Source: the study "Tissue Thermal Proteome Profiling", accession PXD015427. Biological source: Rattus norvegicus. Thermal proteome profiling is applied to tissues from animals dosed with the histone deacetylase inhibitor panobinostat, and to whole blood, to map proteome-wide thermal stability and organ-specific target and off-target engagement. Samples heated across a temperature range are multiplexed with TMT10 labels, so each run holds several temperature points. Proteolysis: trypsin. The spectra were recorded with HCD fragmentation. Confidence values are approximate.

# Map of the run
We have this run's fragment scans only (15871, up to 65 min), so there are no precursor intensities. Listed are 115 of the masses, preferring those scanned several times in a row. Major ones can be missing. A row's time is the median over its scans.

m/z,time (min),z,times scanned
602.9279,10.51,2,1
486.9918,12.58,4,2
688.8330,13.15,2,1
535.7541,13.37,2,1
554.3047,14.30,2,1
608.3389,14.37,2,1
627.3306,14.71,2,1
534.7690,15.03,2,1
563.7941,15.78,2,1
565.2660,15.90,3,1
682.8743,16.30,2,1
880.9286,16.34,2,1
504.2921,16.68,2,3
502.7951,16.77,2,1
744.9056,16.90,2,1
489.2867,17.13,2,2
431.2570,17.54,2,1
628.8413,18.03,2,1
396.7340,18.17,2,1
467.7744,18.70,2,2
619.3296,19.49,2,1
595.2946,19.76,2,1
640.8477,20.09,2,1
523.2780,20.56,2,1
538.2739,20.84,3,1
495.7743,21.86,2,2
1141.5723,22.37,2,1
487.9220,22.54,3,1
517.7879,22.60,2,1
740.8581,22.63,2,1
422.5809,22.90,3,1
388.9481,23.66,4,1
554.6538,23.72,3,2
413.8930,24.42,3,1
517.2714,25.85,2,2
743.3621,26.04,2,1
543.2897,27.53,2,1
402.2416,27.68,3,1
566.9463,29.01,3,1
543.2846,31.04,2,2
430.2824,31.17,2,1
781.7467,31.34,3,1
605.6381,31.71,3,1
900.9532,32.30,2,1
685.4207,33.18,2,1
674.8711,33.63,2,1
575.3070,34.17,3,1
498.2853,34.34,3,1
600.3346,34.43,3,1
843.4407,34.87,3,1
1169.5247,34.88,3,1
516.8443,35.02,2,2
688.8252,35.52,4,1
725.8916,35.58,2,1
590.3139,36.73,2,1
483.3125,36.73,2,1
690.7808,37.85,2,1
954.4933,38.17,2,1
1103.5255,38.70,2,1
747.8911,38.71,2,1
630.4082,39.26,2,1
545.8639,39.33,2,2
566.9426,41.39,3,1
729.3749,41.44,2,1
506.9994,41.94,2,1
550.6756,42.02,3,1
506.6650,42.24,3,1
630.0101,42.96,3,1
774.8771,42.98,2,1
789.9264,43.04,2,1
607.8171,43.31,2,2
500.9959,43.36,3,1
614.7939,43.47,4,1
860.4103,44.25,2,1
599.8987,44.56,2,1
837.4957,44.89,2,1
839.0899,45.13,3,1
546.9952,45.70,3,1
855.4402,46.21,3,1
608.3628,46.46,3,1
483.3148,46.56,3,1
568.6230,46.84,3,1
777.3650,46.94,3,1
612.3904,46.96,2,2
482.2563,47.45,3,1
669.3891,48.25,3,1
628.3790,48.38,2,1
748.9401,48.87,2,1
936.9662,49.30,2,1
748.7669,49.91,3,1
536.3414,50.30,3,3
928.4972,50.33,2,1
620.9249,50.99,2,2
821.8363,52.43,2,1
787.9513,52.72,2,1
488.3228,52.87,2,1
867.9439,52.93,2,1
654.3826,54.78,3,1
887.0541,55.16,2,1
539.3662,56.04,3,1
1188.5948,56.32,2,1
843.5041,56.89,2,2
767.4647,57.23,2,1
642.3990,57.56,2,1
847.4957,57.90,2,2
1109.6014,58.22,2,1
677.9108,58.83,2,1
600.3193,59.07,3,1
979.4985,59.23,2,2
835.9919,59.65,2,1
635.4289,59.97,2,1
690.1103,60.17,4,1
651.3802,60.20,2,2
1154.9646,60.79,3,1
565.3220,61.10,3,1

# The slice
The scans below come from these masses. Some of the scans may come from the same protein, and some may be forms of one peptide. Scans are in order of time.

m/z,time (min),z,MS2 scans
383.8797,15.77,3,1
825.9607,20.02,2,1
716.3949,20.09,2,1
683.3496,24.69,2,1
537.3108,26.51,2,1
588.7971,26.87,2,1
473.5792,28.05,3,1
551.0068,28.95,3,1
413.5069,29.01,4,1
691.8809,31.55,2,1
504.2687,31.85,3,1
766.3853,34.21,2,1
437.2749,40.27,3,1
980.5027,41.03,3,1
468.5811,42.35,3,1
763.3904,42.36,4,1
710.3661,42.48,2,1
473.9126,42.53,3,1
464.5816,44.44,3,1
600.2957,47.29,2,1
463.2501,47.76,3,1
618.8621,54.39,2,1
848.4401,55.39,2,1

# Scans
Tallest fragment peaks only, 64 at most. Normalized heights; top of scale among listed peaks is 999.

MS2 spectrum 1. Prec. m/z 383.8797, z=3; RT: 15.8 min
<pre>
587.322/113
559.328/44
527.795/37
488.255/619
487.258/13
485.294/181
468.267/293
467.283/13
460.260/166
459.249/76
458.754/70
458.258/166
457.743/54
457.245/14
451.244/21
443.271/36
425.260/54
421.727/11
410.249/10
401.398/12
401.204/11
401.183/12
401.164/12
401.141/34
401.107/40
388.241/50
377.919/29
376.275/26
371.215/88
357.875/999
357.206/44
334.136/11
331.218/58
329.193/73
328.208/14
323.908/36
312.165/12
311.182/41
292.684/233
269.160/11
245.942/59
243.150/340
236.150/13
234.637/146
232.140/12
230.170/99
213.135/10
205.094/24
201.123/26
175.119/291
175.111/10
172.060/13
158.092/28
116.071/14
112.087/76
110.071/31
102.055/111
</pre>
Assignment: none found

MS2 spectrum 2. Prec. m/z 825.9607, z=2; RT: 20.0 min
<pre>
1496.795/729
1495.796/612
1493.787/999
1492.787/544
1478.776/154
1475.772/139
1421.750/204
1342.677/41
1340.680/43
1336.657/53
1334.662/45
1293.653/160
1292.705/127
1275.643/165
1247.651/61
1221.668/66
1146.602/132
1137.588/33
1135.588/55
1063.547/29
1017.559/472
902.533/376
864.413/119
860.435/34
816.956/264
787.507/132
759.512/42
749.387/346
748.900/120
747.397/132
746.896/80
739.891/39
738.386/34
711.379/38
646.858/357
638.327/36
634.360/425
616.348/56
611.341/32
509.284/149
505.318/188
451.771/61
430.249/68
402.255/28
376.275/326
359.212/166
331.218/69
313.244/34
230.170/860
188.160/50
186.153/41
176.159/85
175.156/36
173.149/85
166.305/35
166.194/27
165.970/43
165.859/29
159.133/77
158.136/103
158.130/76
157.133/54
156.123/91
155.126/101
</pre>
Assignment: (tmt)-EAK(tmt)DDEEK(tmt) (99%)
From: High mobility group nucleosome-binding domain-containing protein 5 (Hmgn5, B4F777)
Fragment assignments: 230.170 tag ion; 331.218 a1; 359.212 b1; 376.275 y1; 402.255 a2; 430.249 b2; 451.771 b4 2+; 505.318 y2; 509.284 b5 2+; 611.341 y6 2+; 616.348 y3-H2O; 634.360 y3; 638.327 b7 2+; 646.858 y7 2+; 749.387 y4; 759.512 a3; 787.507 b3; 816.956 precursor-H2O 2+; 864.413 y5; 902.533 b4; 1017.559 b5; 1146.602 b6; 1221.668 y6; 1247.651 a7; 1275.643 b7; 1292.705 y7

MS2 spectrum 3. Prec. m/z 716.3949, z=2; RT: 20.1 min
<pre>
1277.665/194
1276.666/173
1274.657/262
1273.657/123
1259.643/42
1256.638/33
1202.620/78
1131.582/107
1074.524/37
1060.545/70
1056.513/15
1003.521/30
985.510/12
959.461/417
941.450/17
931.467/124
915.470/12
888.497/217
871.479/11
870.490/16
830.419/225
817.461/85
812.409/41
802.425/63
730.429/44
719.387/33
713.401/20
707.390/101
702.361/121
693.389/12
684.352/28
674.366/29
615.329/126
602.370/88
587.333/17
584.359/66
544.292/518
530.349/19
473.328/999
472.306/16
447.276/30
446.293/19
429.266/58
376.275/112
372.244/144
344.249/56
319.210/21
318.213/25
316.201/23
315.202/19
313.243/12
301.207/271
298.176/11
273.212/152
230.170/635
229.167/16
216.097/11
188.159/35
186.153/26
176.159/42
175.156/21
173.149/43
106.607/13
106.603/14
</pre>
Assignment: (tmt)-AAGDASQEPK(tmt) (99%)
From: High mobility group nucleosome-binding domain-containing protein 5 (Hmgn5, B4F777)
Fragment assignments: 216.097 int. SQ; 230.170 tag ion; 273.212 a1; 301.207 b1; 344.249 a2; 372.244 b2; 376.275 y1; 429.266 b3; 473.328 y2; 544.292 b4; 584.359 y3-H2O; 587.333 a5; 602.370 y3; 615.329 b5; 674.366 a6; 684.352 b6-H2O; 702.361 b6; 707.390 precursor-H2O 2+; 713.401 y4-NH3; 730.429 y4; 802.425 a7; 812.409 b7-H2O; 817.461 y5; 830.419 b7; 870.490 y6-H2O; 871.479 y6-NH3; 888.497 y6; 931.467 a8; 941.450 b8-H2O; 959.461 b8; 985.510 y7-H2O; 1003.521 y7; 1056.513 b9; 1060.545 y8; 1131.582 y9

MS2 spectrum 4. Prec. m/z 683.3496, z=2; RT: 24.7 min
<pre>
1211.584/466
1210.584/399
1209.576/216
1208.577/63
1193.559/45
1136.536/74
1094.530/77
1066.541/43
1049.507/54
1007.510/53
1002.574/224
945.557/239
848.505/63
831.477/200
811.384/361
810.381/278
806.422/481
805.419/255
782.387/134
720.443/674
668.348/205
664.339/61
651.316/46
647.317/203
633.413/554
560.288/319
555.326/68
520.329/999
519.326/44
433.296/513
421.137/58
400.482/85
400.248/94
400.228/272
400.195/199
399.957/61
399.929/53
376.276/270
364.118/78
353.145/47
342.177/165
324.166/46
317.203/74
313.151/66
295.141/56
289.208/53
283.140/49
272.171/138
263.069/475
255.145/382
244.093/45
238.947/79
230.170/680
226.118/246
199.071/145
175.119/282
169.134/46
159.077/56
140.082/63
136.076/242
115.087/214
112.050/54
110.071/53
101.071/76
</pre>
Assignment: M(ox)DTGPQSLSGK(tmt) (99%)
From: General transcription factor IIF subunit 1 (Gtf2f1, Q6AY96)
Fragment assignments: 101.071 immonium Q; 199.071 b2-CH4SO; 230.170 tag ion; 263.069 b2; 283.140 int. GPQ; 295.141 int. PQS-H2O; 313.151 int. PQS; 364.118 b3; 376.276 y1; 421.137 b4; 433.296 y2; 520.329 y3; 633.413 y4; 720.443 y5; 831.477 y6-NH3; 848.505 y6; 945.557 y7; 1002.574 y8

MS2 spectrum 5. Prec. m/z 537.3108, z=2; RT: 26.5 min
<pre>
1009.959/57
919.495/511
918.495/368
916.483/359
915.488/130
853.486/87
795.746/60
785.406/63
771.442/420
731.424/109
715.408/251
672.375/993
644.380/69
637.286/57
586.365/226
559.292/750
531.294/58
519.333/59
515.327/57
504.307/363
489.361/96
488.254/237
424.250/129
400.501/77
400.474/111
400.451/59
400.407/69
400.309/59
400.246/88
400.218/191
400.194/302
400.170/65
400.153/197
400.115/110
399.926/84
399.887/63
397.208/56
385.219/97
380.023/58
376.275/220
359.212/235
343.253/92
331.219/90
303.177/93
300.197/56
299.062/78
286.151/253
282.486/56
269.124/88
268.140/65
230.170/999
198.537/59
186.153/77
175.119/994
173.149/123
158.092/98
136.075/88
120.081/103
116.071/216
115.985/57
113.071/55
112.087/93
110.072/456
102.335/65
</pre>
Assignment: (tmt)-EEALVQR (95%)
From: Hsp90 co-chaperone Cdc37-like 1 (Cdc37l1, Q5XIC3)
Fragment assignments: 112.087 immonium R-NH3; 158.092 y1-NH3; 175.119 y1; 230.170 tag ion; 286.151 y2-NH3; 303.177 y2; 331.219 a1; 359.212 b1; 385.219 y3-NH3; 488.254 b2; 515.327 y4; 531.294 a3; 559.292 b3; 586.365 y5; 644.380 a4; 672.375 b4; 715.408 y6; 771.442 b5

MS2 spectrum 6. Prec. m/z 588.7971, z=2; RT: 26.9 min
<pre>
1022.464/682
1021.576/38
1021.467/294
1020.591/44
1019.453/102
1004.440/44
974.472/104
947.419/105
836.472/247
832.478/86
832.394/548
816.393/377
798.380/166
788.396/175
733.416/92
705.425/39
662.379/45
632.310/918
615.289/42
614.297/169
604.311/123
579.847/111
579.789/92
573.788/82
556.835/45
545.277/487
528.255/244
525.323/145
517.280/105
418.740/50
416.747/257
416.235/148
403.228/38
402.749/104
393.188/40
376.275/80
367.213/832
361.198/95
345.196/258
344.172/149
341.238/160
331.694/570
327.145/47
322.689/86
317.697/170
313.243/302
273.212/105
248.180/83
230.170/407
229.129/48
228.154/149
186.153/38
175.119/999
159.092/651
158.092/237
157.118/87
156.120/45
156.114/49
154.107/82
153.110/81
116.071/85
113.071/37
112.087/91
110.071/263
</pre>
Assignment: (tmt)-DAESPSWR (99%)
From: Unconventional myosin-Ic (Myo1c, Q63355)
Fragment assignments: 112.087 immonium R-NH3; 158.092 y1-NH3; 159.092 immonium W; 175.119 y1; 230.170 tag ion; 344.172 y2-NH3; 345.196 b1; 361.198 y2; 416.235 b2; 517.280 a3; 528.255 y4-NH3; 545.277 b3; 579.789 precursor-H2O 2+; 604.311 a4; 614.297 b4-H2O; 615.289 y5-NH3; 632.310 b4; 788.396 a6; 798.380 b6-H2O; 816.393 b6; 832.394 y7

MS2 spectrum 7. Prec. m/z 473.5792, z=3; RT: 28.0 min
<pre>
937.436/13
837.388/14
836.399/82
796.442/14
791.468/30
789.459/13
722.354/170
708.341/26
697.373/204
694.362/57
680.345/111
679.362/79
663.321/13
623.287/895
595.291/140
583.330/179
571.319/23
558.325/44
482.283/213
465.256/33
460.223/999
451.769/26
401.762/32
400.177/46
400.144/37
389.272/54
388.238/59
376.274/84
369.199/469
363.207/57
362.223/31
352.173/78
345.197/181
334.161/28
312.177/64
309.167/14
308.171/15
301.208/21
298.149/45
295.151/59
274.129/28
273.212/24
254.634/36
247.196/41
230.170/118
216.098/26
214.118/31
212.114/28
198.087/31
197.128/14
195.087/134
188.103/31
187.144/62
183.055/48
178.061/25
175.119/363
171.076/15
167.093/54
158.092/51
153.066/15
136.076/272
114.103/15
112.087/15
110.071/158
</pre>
Assignment: (tmt)-DN(deam)YVNTIGHR (99%)
From: Enoyl-CoA delta isomerase 1, mitochondrial (Eci1, P23965)
Fragment assignments: 110.071 immonium H; 112.087 immonium R-NH3; 136.076 immonium Y; 158.092 y1-NH3; 167.093 int. GH-CO; 175.119 y1; 188.103 int. NT-CO; 195.087 int. GH; 198.087 int. NT-H2O; 214.118 int. VN; 216.098 int. NT; 230.170 tag ion; 295.151 y2-NH3; 308.171 int. IGH; 312.177 y2; 345.197 b1; 352.173 y3-NH3; 369.199 y3; 460.223 b2; 465.256 y4-NH3; 482.283 y4; 583.330 y5; 595.291 a3; 623.287 b3; 679.362 y6-H2O; 680.345 y6-NH3; 694.362 a4; 697.373 y6; 722.354 b4; 796.442 y7; 836.399 b5; 937.436 b6

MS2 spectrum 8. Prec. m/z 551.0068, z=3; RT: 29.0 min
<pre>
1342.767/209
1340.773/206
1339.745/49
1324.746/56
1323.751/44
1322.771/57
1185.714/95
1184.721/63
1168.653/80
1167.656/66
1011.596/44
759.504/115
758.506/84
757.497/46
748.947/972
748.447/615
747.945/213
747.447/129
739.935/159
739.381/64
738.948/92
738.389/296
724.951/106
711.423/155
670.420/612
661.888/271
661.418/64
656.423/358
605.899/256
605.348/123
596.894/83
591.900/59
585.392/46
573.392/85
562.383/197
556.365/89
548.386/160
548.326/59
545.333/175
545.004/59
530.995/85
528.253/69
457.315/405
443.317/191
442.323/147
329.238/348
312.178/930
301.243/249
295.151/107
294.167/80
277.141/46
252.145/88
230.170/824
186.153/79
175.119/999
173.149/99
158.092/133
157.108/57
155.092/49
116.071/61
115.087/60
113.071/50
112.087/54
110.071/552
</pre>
Assignment: (tmt)-VINK(tmt)PISEHR (99%)
From: Malic enzyme (Me2, A0A0G2K502)
Fragment assignments: 110.071 immonium H; 112.087 immonium R-NH3; 157.108 y1-H2O; 158.092 y1-NH3; 175.119 y1; 230.170 tag ion; 294.167 y2-H2O; 295.151 y2-NH3; 301.243 a1; 312.178 y2; 329.238 b1; 442.323 b2; 457.315 b4 2+; 528.253 y4; 545.004 precursor-H2O 3+; 545.333 precursor-NH3 3+; 548.326 y7 2+; 556.365 b3; 562.383 b6 2+; 585.392 int. INK(tmt); 596.894 b7-H2O 2+; 605.348 y8 2+; 605.899 b7 2+; 661.418 b8-H2O 2+; 661.888 y9 2+; 670.420 b8 2+; 738.389 y6; 738.948 b9 2+; 1322.771 y9

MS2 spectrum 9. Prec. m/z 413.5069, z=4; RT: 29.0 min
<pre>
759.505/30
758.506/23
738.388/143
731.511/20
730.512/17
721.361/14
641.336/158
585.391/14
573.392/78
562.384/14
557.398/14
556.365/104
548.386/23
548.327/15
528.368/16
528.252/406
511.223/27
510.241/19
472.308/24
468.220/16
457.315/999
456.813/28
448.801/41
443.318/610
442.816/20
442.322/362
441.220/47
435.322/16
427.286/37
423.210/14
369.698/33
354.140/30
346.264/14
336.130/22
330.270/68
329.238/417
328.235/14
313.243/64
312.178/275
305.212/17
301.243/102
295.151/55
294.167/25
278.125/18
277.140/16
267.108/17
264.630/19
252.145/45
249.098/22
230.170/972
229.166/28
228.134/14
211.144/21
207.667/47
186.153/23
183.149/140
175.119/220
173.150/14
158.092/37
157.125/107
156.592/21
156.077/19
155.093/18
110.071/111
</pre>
Same neutral mass as scan 8, in a different charge state and at about the same time. Shared peaks include scan 8's b3, b4 2+, b6 2+, y1, y2, y4, y6 and y7 2+.
Assignment: (tmt)-VINK(tmt)PISEHR (99%)
From: Malic enzyme (Me2, A0A0G2K502)
Fragment assignments: 110.071 immonium H; 156.592 y2 2+; 158.092 y1-NH3; 175.119 y1; 183.149 int. PI-CO; 211.144 int. PI; 228.134 int. IN; 230.170 tag ion; 249.098 int. EH-H2O; 264.630 y4 2+; 267.108 int. EH; 294.167 y2-H2O; 295.151 y2-NH3; 301.243 a1; 312.178 y2; 329.238 b1; 336.130 int. SEH-H2O; 354.140 int. SEH; 369.698 y6 2+; 423.210 y3-H2O; 441.220 y3; 442.322 b2; 448.801 b4-NH3 2+; 457.315 b4 2+; 472.308 int. NK(tmt); 510.241 y4-H2O; 511.223 y4-NH3; 528.252 y4; 528.368 a3; 548.327 y7 2+; 556.365 b3; 562.384 b6 2+; 585.391 int. INK(tmt); 641.336 y5; 721.361 y6-NH3; 738.388 y6

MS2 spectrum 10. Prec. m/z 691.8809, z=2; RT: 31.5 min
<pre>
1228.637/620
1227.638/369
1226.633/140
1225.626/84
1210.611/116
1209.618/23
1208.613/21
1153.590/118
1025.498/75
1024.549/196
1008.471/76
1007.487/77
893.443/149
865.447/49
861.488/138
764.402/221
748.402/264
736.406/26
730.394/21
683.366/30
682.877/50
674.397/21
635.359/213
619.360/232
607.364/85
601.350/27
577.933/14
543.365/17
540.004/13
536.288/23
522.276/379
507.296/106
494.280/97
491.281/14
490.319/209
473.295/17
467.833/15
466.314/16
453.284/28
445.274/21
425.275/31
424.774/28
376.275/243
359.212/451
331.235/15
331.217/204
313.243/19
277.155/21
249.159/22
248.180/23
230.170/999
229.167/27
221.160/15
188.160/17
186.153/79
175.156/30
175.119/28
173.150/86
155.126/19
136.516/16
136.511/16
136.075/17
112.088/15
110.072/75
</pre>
Assignment: (tmt)-EYIEENK(tmt) (99%)
From: Heterogeneous nuclear ribonucleoprotein U (Hnrnpu, Q6IMY8)
Fragment assignments: 136.075 immonium Y; 230.170 tag ion; 249.159 int. YI-CO; 277.155 int. YI; 331.217 a1; 359.212 b1; 376.275 y1; 473.295 y2-NH3; 490.319 y2; 494.280 a2; 522.276 b2; 601.350 y3-H2O; 607.364 a3; 619.360 y3; 635.359 b3; 682.877 precursor-H2O 2+; 683.366 precursor-NH3 2+; 730.394 y4-H2O; 736.406 a4; 748.402 y4; 764.402 b4; 861.488 y5; 865.447 a5; 893.443 b5; 1007.487 b6; 1024.549 y6

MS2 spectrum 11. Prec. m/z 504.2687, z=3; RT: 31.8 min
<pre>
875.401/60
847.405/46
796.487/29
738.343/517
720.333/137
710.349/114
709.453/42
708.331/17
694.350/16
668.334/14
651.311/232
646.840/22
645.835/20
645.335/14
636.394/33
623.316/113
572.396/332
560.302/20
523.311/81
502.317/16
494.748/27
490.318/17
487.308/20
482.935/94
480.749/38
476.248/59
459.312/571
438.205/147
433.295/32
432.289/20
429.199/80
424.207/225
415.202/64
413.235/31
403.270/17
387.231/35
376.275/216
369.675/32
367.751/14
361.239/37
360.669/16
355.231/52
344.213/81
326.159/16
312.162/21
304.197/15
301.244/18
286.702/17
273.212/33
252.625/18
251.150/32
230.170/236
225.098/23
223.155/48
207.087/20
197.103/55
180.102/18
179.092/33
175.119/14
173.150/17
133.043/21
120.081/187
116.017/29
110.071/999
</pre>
Assignment: (tmt)-NC(cam)FSHLM(ox)K(tmt) (99%)
From: Mannose-6-phosphate isomerase (Mpi, Q68FX1)
Fragment assignments: 110.071 immonium H; 120.081 immonium F; 133.043 immonium C(cam); 197.103 int. SH-CO; 207.087 int. SH-H2O; 223.155 int. HL-CO; 225.098 int. SH; 230.170 tag ion; 251.150 int. HL; 344.213 b1; 355.231 y4-CH4SO 2+; 376.275 y1; 387.231 y4 2+; 429.199 b5-H2O 2+; 438.205 b5 2+; 459.312 y2-CH4SO; 476.248 a2; 482.935 precursor-CH4SO 3+; 494.748 b6 2+; 523.311 y2; 572.396 y3-CH4SO; 623.316 a3; 636.394 y3; 651.311 b3; 709.453 y4-CH4SO; 710.349 a4; 720.333 b4-H2O; 738.343 b4; 796.487 y5-CH4SO; 847.405 a5; 875.401 b5

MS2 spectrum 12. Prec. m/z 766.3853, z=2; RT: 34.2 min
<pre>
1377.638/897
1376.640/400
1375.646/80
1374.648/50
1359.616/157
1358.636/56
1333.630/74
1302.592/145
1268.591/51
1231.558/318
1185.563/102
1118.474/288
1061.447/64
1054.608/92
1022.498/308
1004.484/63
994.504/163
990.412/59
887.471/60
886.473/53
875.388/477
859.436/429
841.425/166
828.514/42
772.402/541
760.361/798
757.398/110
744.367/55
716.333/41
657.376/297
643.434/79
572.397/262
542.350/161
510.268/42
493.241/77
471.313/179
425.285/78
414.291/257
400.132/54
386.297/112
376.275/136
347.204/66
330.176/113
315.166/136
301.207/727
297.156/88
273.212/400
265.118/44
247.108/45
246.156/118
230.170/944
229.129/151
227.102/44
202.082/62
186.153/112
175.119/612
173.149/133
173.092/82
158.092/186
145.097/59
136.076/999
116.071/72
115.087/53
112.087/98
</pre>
Assignment: (tmt)-ALGADDSYYTAR (99%)
From: Tyrosine-protein kinase (Zap70, A0A0R4J8U1)
Fragment assignments: 112.087 immonium R-NH3; 136.076 immonium Y; 145.097 int. TA-CO; 158.092 y1-NH3; 173.092 int. TA; 175.119 y1; 229.129 y2-NH3; 230.170 tag ion; 246.156 y2; 247.108 int. YT-H2O; 265.118 int. YT; 273.212 a1; 301.207 b1; 330.176 y3-NH3; 347.204 y3; 386.297 a2; 414.291 b2; 471.313 b3; 493.241 y4-NH3; 510.268 y4; 542.350 b4; 657.376 b5; 760.361 y6; 772.402 b6; 841.425 b7-H2O; 859.436 b7; 875.388 y7; 990.412 y8; 994.504 a8; 1004.484 b8-H2O; 1022.498 b8; 1061.447 y9; 1118.474 y10; 1185.563 b9; 1231.558 y11; 1268.591 b10-H2O

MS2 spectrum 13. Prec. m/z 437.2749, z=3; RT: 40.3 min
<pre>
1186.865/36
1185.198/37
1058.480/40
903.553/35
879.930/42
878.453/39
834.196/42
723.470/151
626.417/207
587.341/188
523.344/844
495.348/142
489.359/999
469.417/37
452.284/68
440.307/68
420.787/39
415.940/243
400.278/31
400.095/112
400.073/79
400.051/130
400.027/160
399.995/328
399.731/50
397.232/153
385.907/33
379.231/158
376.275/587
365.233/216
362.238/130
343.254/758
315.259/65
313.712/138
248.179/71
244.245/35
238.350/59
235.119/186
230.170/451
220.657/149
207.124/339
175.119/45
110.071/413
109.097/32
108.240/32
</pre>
Assignment: (tmt)-LPM(ox)PHLK(tmt) (90%); else (tmt)-LPM(ox)PHIK(tmt) (5%)
The I/L forms fit the peaks equally well.
From: Methanethiol oxidase (Selenbp1, Q8VIF7) (or a close relative)
Fragment assignments (top candidate): 110.071 immonium H; 207.124 int. PH-CO; 230.170 tag ion; 235.119 int. PH; 313.712 y3 2+; 315.259 a1; 343.254 b1; 362.238 y4 2+; 376.275 y1; 415.940 precursor-CH4SO 3+; 440.307 b2; 489.359 y2; 523.344 b3-CH4SO; 587.341 b3; 626.417 y3; 723.470 y4

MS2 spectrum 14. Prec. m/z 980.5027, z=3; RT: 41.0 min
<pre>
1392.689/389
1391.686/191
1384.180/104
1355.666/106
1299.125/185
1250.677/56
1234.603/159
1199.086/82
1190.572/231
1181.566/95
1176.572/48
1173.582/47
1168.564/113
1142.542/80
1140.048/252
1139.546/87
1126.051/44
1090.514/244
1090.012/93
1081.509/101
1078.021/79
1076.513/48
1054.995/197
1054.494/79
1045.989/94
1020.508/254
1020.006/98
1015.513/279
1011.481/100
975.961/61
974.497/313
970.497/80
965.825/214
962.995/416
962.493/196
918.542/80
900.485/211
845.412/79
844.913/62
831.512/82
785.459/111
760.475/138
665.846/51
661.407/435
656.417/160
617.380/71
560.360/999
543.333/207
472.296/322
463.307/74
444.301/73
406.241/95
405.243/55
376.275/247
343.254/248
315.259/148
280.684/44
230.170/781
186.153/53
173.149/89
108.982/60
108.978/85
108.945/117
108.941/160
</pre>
Assignment: (tmt)-LEAIEDDSARETESSSASAVTPSK(tmt) via the M+1 peak (90%)
From: Ubiquitin carboxyl-terminal hydrolase (Usp14, Q5U2N2)
Fragment assignments: 230.170 tag ion; 280.684 y3 2+; 315.259 a1; 343.254 b1; 376.275 y1; 444.301 a2; 463.307 y2; 472.296 b2; 543.333 b3; 560.360 y3; 656.417 b4; 661.407 y4; 760.475 y5; 785.459 b5; 831.512 y6; 844.913 b13 2+; 845.412 b13 2+ 13C; 900.485 b6; 918.542 y7; 962.493 y17 2+; 962.995 y17 2+ 13C; 974.497 precursor-NH3 3+; 1015.513 b7; 1020.006 y18 2+; 1020.508 y18 2+ 13C; 1045.989 b18-NH3 2+; 1054.494 b18 2+; 1054.995 b18 2+ 13C; 1090.012 b19 2+; 1090.514 b19 2+ 13C; 1139.546 b20 2+; 1140.048 b20 2+ 13C; 1173.582 b9; 1181.566 b21-NH3 2+; 1250.677 y11

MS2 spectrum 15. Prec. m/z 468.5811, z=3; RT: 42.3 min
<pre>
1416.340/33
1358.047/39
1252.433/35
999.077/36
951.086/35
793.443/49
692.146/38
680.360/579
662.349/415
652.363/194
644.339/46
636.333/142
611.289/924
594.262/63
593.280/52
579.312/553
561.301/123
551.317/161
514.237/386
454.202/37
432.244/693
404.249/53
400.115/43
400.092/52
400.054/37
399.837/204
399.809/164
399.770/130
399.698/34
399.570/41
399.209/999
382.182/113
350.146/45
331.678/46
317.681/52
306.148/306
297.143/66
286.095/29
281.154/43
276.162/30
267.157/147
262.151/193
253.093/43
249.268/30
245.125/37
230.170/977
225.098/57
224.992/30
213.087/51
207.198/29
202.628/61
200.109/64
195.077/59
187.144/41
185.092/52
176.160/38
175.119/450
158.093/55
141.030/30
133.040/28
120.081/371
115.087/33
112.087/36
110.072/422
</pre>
Assignment: (tmt)-W(ox)FTIPDHSR (90%)
From: Enoyl-CoA delta isomerase 1, mitochondrial (Eci1, P23965)
Fragment assignments: 110.072 immonium H; 112.087 immonium R-NH3; 120.081 immonium F; 158.093 y1-NH3; 175.119 y1; 185.092 int. PD-CO; 200.109 y3 2+; 213.087 int. PD; 225.098 int. HS; 230.170 tag ion; 245.125 y2-NH3; 253.093 int. DH; 262.151 y2; 297.143 y5-H2O 2+; 306.148 y5 2+; 350.146 int. PDH; 382.182 y3-NH3; 399.209 y3; 404.249 a1; 432.244 b1; 514.237 y4; 551.317 a2; 561.301 b2-H2O; 579.312 b2; 593.280 y5-H2O; 594.262 y5-NH3; 611.289 y5; 652.363 a3; 662.349 b3-H2O; 680.360 b3; 793.443 b4

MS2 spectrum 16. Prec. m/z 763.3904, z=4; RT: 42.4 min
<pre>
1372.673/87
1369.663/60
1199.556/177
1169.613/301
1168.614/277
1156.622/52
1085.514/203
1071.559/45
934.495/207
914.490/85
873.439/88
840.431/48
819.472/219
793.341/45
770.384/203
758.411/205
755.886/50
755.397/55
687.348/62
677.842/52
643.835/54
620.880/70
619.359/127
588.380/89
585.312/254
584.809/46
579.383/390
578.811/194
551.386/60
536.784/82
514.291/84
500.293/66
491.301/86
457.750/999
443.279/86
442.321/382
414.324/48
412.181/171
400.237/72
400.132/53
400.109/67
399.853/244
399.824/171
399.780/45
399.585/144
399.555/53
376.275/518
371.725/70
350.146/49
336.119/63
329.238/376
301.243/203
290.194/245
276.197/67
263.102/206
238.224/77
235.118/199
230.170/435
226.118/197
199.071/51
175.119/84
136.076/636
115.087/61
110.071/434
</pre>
Assignment: (tmt)-VLHYGDLEESPQGEVPHDSLQDK(tmt) (99%)
From: Engulfment and cell motility 1 (Elmo1, G8CYZ7)
Fragment assignments: 110.071 immonium H; 136.076 immonium Y; 226.118 int. PQ; 230.170 tag ion; 235.118 int. PH; 290.194 b3 2+; 301.243 a1; 329.238 b1; 336.119 int. YGD; 350.146 int. PHD; 371.725 b4 2+; 376.275 y1; 400.237 b5 2+; 412.181 int. PQGE; 414.324 a2; 442.321 b2; 457.750 b6 2+; 491.301 y2; 514.291 b7 2+; 551.386 a3; 578.811 b8 2+; 579.383 b3; 584.809 y8 2+; 619.359 y3; 677.842 b10-H2O 2+; 819.472 y5; 914.490 b6; 934.495 y6; 1071.559 y7; 1156.622 b8; 1168.614 y8; 1169.613 y8 13C

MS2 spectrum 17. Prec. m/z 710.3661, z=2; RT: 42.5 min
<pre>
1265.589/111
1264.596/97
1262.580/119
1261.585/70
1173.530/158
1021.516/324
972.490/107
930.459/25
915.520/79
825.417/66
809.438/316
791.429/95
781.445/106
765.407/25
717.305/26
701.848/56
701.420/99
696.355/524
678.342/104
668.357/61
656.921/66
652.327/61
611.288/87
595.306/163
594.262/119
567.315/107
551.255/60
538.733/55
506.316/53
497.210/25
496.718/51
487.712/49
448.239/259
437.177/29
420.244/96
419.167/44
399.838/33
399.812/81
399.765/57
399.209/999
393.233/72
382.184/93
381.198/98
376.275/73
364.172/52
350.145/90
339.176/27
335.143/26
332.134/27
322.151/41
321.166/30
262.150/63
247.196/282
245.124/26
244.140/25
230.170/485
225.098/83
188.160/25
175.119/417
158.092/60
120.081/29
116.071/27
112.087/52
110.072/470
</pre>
Compared with scan 15, the neutral mass is about 16.00 Da heavier. Shared peaks include scan 15's y1, y2, y3 and y5. Shifted by that mass: that scan's b1 to 448.239, b2 to 595.306, b3 to 696.355, b4 to 809.438.
Assignment: (tmt)-W(diox)FTIPDHSR (90%)
From: Enoyl-CoA delta isomerase 1, mitochondrial (Eci1, P23965)
Fragment assignments: 110.072 immonium H; 112.087 immonium R-NH3; 120.081 immonium F; 158.092 y1-NH3; 175.119 y1; 225.098 int. HS; 230.170 tag ion; 244.140 y2-H2O; 245.124 y2-NH3; 262.150 y2; 350.145 int. PDH; 381.198 y3-H2O; 382.184 y3-NH3; 399.209 y3; 420.244 a1; 437.177 int. PDHS; 448.239 b1; 497.210 y4-NH3; 567.315 a2; 594.262 y5-NH3; 595.306 b2; 611.288 y5; 668.357 a3; 678.342 b3-H2O; 696.355 b3; 701.848 precursor-NH3 2+; 781.445 a4; 791.429 b4-H2O; 809.438 b4; 825.417 y7; 972.490 y8; 1021.516 b6

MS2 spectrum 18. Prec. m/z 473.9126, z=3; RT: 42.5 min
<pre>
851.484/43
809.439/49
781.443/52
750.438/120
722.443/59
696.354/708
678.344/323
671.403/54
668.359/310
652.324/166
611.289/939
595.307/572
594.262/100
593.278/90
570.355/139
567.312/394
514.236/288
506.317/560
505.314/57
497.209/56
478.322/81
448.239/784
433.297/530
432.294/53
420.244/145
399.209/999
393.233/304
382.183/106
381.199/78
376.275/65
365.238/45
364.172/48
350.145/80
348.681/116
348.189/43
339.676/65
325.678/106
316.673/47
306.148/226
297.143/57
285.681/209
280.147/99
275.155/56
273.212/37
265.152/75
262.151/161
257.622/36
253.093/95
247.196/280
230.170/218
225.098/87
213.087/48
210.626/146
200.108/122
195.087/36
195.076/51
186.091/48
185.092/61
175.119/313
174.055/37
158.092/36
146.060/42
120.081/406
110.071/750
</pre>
Same neutral mass as scan 17, at another charge and at about the same time. The peaks in common include scan 17's b1, b2, b3, b4, y1, y2, y3 and y5.
Assignment: (tmt)-W(diox)FTIPDHSR (90%)
From: Enoyl-CoA delta isomerase 1, mitochondrial (Eci1, P23965)
Fragment assignments: 110.071 immonium H; 120.081 immonium F; 158.092 y1-NH3; 175.119 y1; 185.092 int. PD-CO; 200.108 y3 2+; 213.087 int. PD; 225.098 int. HS; 230.170 tag ion; 253.093 int. DH; 257.622 y4 2+; 262.151 y2; 297.143 y5-H2O 2+; 306.148 y5 2+; 350.145 int. PDH; 381.199 y3-H2O; 382.183 y3-NH3; 399.209 y3; 420.244 a1; 448.239 b1; 497.209 y4-NH3; 514.236 y4; 567.312 a2; 593.278 y5-H2O; 594.262 y5-NH3; 595.307 b2; 611.289 y5; 668.359 a3; 678.344 b3-H2O; 696.354 b3; 781.443 a4; 809.439 b4

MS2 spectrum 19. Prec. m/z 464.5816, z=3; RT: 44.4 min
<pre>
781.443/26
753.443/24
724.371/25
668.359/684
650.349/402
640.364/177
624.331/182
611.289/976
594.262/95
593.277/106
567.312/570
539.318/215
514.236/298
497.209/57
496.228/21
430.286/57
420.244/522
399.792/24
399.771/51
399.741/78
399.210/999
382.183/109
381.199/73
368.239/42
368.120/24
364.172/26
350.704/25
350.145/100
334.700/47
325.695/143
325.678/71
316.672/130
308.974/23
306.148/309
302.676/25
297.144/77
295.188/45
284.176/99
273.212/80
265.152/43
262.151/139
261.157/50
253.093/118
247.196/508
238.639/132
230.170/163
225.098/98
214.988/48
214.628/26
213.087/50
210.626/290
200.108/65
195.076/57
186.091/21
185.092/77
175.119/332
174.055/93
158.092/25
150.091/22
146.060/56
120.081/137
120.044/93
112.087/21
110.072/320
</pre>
Against scan 15, the neutral mass is about 12.00 Da lighter. The peaks in common include scan 15's y1, y2, y3, y3 2+, y4, y5 and y5 2+. Shifted by that mass: that scan's b1 to 420.244, b2 to 567.312, b3 to 668.359, b4 to 781.443.
Assignment: (tmt)-W(kyn)FTIPDHSR (90%)
From: Enoyl-CoA delta isomerase 1, mitochondrial (Eci1, P23965)
Fragment assignments: 110.072 immonium H; 112.087 immonium R-NH3; 120.081 immonium F; 158.092 y1-NH3; 175.119 y1; 185.092 int. PD-CO; 200.108 y3 2+; 213.087 int. PD; 225.098 int. HS; 230.170 tag ion; 253.093 int. DH; 262.151 y2; 297.144 y5-H2O 2+; 306.148 y5 2+; 350.145 int. PDH; 381.199 y3-H2O; 382.183 y3-NH3; 399.210 y3; 420.244 b1; 496.228 y4-H2O; 497.209 y4-NH3; 514.236 y4; 539.318 a2; 567.312 b2; 593.277 y5-H2O; 594.262 y5-NH3; 611.289 y5; 640.364 a3; 650.349 b3-H2O; 668.359 b3; 724.371 y6; 753.443 a4; 781.443 b4

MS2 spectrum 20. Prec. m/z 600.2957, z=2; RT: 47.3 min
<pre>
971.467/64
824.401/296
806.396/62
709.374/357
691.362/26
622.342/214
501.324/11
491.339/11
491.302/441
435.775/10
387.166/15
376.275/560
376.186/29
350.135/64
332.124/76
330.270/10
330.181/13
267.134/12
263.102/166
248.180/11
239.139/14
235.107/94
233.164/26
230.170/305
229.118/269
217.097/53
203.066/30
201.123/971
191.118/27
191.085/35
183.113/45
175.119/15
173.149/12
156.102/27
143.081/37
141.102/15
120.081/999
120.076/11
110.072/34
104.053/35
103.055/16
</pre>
Assignment: DLFDSMDK(tmt) (99%)
From: Ubiquitin carboxyl-terminal hydrolase (Usp14, Q5U2N2)
Fragment assignments: 104.053 immonium M; 120.081 immonium F; 201.123 a2; 203.066 int. DS; 229.118 b2; 230.170 tag ion; 235.107 int. FD-CO; 263.102 int. FD; 332.124 int. FDS-H2O; 350.135 int. FDS; 376.186 b3; 376.275 y1; 491.302 y2; 622.342 y3; 691.362 y4-H2O; 709.374 y4; 806.396 y5-H2O; 824.401 y5; 971.467 y6

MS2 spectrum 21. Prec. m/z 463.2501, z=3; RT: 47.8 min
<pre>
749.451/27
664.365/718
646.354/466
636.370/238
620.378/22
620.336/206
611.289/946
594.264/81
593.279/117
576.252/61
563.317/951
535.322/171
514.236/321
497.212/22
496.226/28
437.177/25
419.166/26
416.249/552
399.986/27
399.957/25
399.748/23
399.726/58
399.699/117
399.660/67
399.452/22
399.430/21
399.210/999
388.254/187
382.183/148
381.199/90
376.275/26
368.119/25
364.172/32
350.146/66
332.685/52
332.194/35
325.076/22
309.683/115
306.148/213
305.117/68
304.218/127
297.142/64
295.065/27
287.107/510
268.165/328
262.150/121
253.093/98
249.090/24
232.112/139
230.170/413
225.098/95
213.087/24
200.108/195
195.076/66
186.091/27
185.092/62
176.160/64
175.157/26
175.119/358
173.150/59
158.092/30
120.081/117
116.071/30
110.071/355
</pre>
Against scan 19, the neutral mass is about 3.99 Da lighter. Recurring here: scan 19's y1, y2, y3, y3 2+, y4, y5 and y5 2+. Shifted by that mass: that scan's b1 to 416.249, b2 to 563.317, b3 to 664.365.
Assignment: (tmt)-WFTIPDHSR (99%)
From: Enoyl-CoA delta isomerase 1, mitochondrial (Eci1, P23965)
Fragment assignments: 110.071 immonium H; 120.081 immonium F; 158.092 y1-NH3; 175.119 y1; 185.092 int. PD-CO; 200.108 y3 2+; 213.087 int. PD; 225.098 int. HS; 230.170 tag ion; 253.093 int. DH; 262.150 y2; 297.142 y5-H2O 2+; 306.148 y5 2+; 350.146 int. PDH; 381.199 y3-H2O; 382.183 y3-NH3; 388.254 a1; 399.210 y3; 416.249 b1; 437.177 int. PDHS; 496.226 y4-H2O; 497.212 y4-NH3; 514.236 y4; 535.322 a2; 563.317 b2; 593.279 y5-H2O; 594.264 y5-NH3; 611.289 y5; 636.370 a3; 646.354 b3-H2O; 664.365 b3

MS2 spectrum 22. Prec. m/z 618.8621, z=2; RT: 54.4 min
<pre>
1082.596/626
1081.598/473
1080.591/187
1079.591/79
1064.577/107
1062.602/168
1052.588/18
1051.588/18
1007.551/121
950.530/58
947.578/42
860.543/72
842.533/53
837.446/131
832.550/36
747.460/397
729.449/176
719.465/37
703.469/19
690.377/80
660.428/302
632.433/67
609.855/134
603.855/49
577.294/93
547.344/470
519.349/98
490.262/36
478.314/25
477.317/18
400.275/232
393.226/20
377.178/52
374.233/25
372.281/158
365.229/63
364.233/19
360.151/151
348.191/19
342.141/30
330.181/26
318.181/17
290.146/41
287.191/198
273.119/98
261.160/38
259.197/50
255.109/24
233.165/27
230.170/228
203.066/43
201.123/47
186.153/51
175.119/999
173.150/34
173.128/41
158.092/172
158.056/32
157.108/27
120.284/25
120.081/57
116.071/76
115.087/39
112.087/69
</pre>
Assignment: (tmt)-GLFISISDR (99%)
From: Malic enzyme (Me2, A0A0G2K502)
Fragment assignments: 112.087 immonium R-NH3; 120.081 immonium F; 157.108 y1-H2O; 158.092 y1-NH3; 173.128 int. IS-CO; 175.119 y1; 201.123 int. IS; 203.066 int. SD; 230.170 tag ion; 233.165 int. LF-CO; 259.197 a1; 261.160 int. LF; 273.119 y2-NH3; 287.191 b1; 290.146 y2; 330.181 int. FIS-H2O; 348.191 int. FIS; 360.151 y3-NH3; 372.281 a2; 377.178 y3; 400.275 b2; 490.262 y4; 519.349 a3; 547.344 b3; 577.294 y5; 609.855 precursor-H2O 2+; 632.433 a4; 660.428 b4; 690.377 y6; 719.465 a5; 729.449 b5-H2O; 747.460 b5; 832.550 a6; 837.446 y7; 842.533 b6-H2O; 860.543 b6; 947.578 b7; 950.530 y8; 1062.602 b8

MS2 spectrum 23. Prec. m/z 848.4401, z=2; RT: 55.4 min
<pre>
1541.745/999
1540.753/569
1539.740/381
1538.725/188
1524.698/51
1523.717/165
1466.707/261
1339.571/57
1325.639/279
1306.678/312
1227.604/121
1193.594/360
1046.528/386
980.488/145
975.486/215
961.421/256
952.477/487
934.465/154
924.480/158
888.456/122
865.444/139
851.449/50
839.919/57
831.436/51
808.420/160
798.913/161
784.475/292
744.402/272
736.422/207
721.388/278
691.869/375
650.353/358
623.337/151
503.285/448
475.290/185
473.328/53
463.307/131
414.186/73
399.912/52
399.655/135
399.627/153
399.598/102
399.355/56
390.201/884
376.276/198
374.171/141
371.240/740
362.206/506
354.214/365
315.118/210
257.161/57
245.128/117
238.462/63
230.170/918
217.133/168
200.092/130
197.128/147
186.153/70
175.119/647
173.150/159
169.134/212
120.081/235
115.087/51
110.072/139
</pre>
Assignment: (tmt)-C(cam)LFASGSPFEPVR (99%)
From: Malic enzyme (Me2, A0A0G2K502)
Fragment assignments: 120.081 immonium F; 169.134 int. PV-CO; 175.119 y1; 197.128 int. PV; 217.133 int. PF-CO; 230.170 tag ion; 245.128 int. PF; 257.161 y2-NH3; 354.214 y3-NH3; 362.206 a1; 371.240 y3; 374.171 int. PFE; 390.201 b1; 475.290 a2; 503.285 b2; 650.353 b3; 721.388 b4; 744.402 y6; 808.420 b5; 831.436 y7; 839.919 precursor-NH3 2+; 865.444 b6; 888.456 y8; 924.480 a7; 934.465 b7-H2O; 952.477 b7; 975.486 y9; 1046.528 y10; 1193.594 y11; 1306.678 y12; 1325.639 b10

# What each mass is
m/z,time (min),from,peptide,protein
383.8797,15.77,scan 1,not assigned,-
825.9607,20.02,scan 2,(tmt)-EAK(tmt)DDEEK(tmt),Hmgn5
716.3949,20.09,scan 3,(tmt)-AAGDASQEPK(tmt),Hmgn5
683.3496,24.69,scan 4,M(ox)DTGPQSLSGK(tmt),Gtf2f1
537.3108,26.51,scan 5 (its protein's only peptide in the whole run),(tmt)-EEALVQR,Cdc37l1 (rests on one peptide)
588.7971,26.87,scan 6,(tmt)-DAESPSWR,Myo1c
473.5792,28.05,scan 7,(tmt)-DN(deam)YVNTIGHR,Eci1
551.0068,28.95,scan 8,(tmt)-VINK(tmt)PISEHR,Me2
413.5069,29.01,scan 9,(tmt)-VINK(tmt)PISEHR,Me2
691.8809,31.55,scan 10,(tmt)-EYIEENK(tmt),Hnrnpu
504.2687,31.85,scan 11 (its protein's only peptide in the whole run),(tmt)-NC(cam)FSHLM(ox)K(tmt),Mpi (rests on one peptide)
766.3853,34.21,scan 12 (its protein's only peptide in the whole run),(tmt)-ALGADDSYYTAR,Zap70 (rests on one peptide)
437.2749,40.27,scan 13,(tmt)-LPM(ox)PHLK(tmt),Selenbp1 (or a close relative)
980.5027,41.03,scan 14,(tmt)-LEAIEDDSARETESSSASAVTPSK(tmt) via the M+1 peak,Usp14
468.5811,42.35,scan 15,(tmt)-W(ox)FTIPDHSR,Eci1
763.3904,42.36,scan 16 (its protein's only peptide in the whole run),(tmt)-VLHYGDLEESPQGEVPHDSLQDK(tmt),Elmo1 (rests on one peptide)
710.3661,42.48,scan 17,(tmt)-W(diox)FTIPDHSR,Eci1
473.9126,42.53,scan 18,(tmt)-W(diox)FTIPDHSR,Eci1
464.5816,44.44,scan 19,(tmt)-W(kyn)FTIPDHSR,Eci1
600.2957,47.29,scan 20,DLFDSMDK(tmt),Usp14
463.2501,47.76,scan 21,(tmt)-WFTIPDHSR,Eci1
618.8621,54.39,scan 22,(tmt)-GLFISISDR,Me2
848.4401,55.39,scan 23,(tmt)-C(cam)LFASGSPFEPVR,Me2

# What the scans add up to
- Scans 2 and 3: 2 peptides of High mobility group nucleosome-binding domain-containing protein 5 (Hmgn5, B4F777). These scans cover residues 6-15 and 171-178 of its 429 residues.
- Scans 7, 15, 17, 18, 19 and 21: 2 peptides of Enoyl-CoA delta isomerase 1, mitochondrial (Eci1, P23965). These scans cover residues 178-187 and 230-238 of its 289 residues.
- Scans 8, 9, 22 and 23: 3 peptides of Malic enzyme (Me2, A0A0G2K502). These scans cover residues 146-154, 311-320 and 455-467 of its 598 residues.
- Scans 14 and 20: 2 peptides of Ubiquitin carboxyl-terminal hydrolase (Usp14, Q5U2N2). These scans cover residues 158-165 and 215-238 of its 493 residues.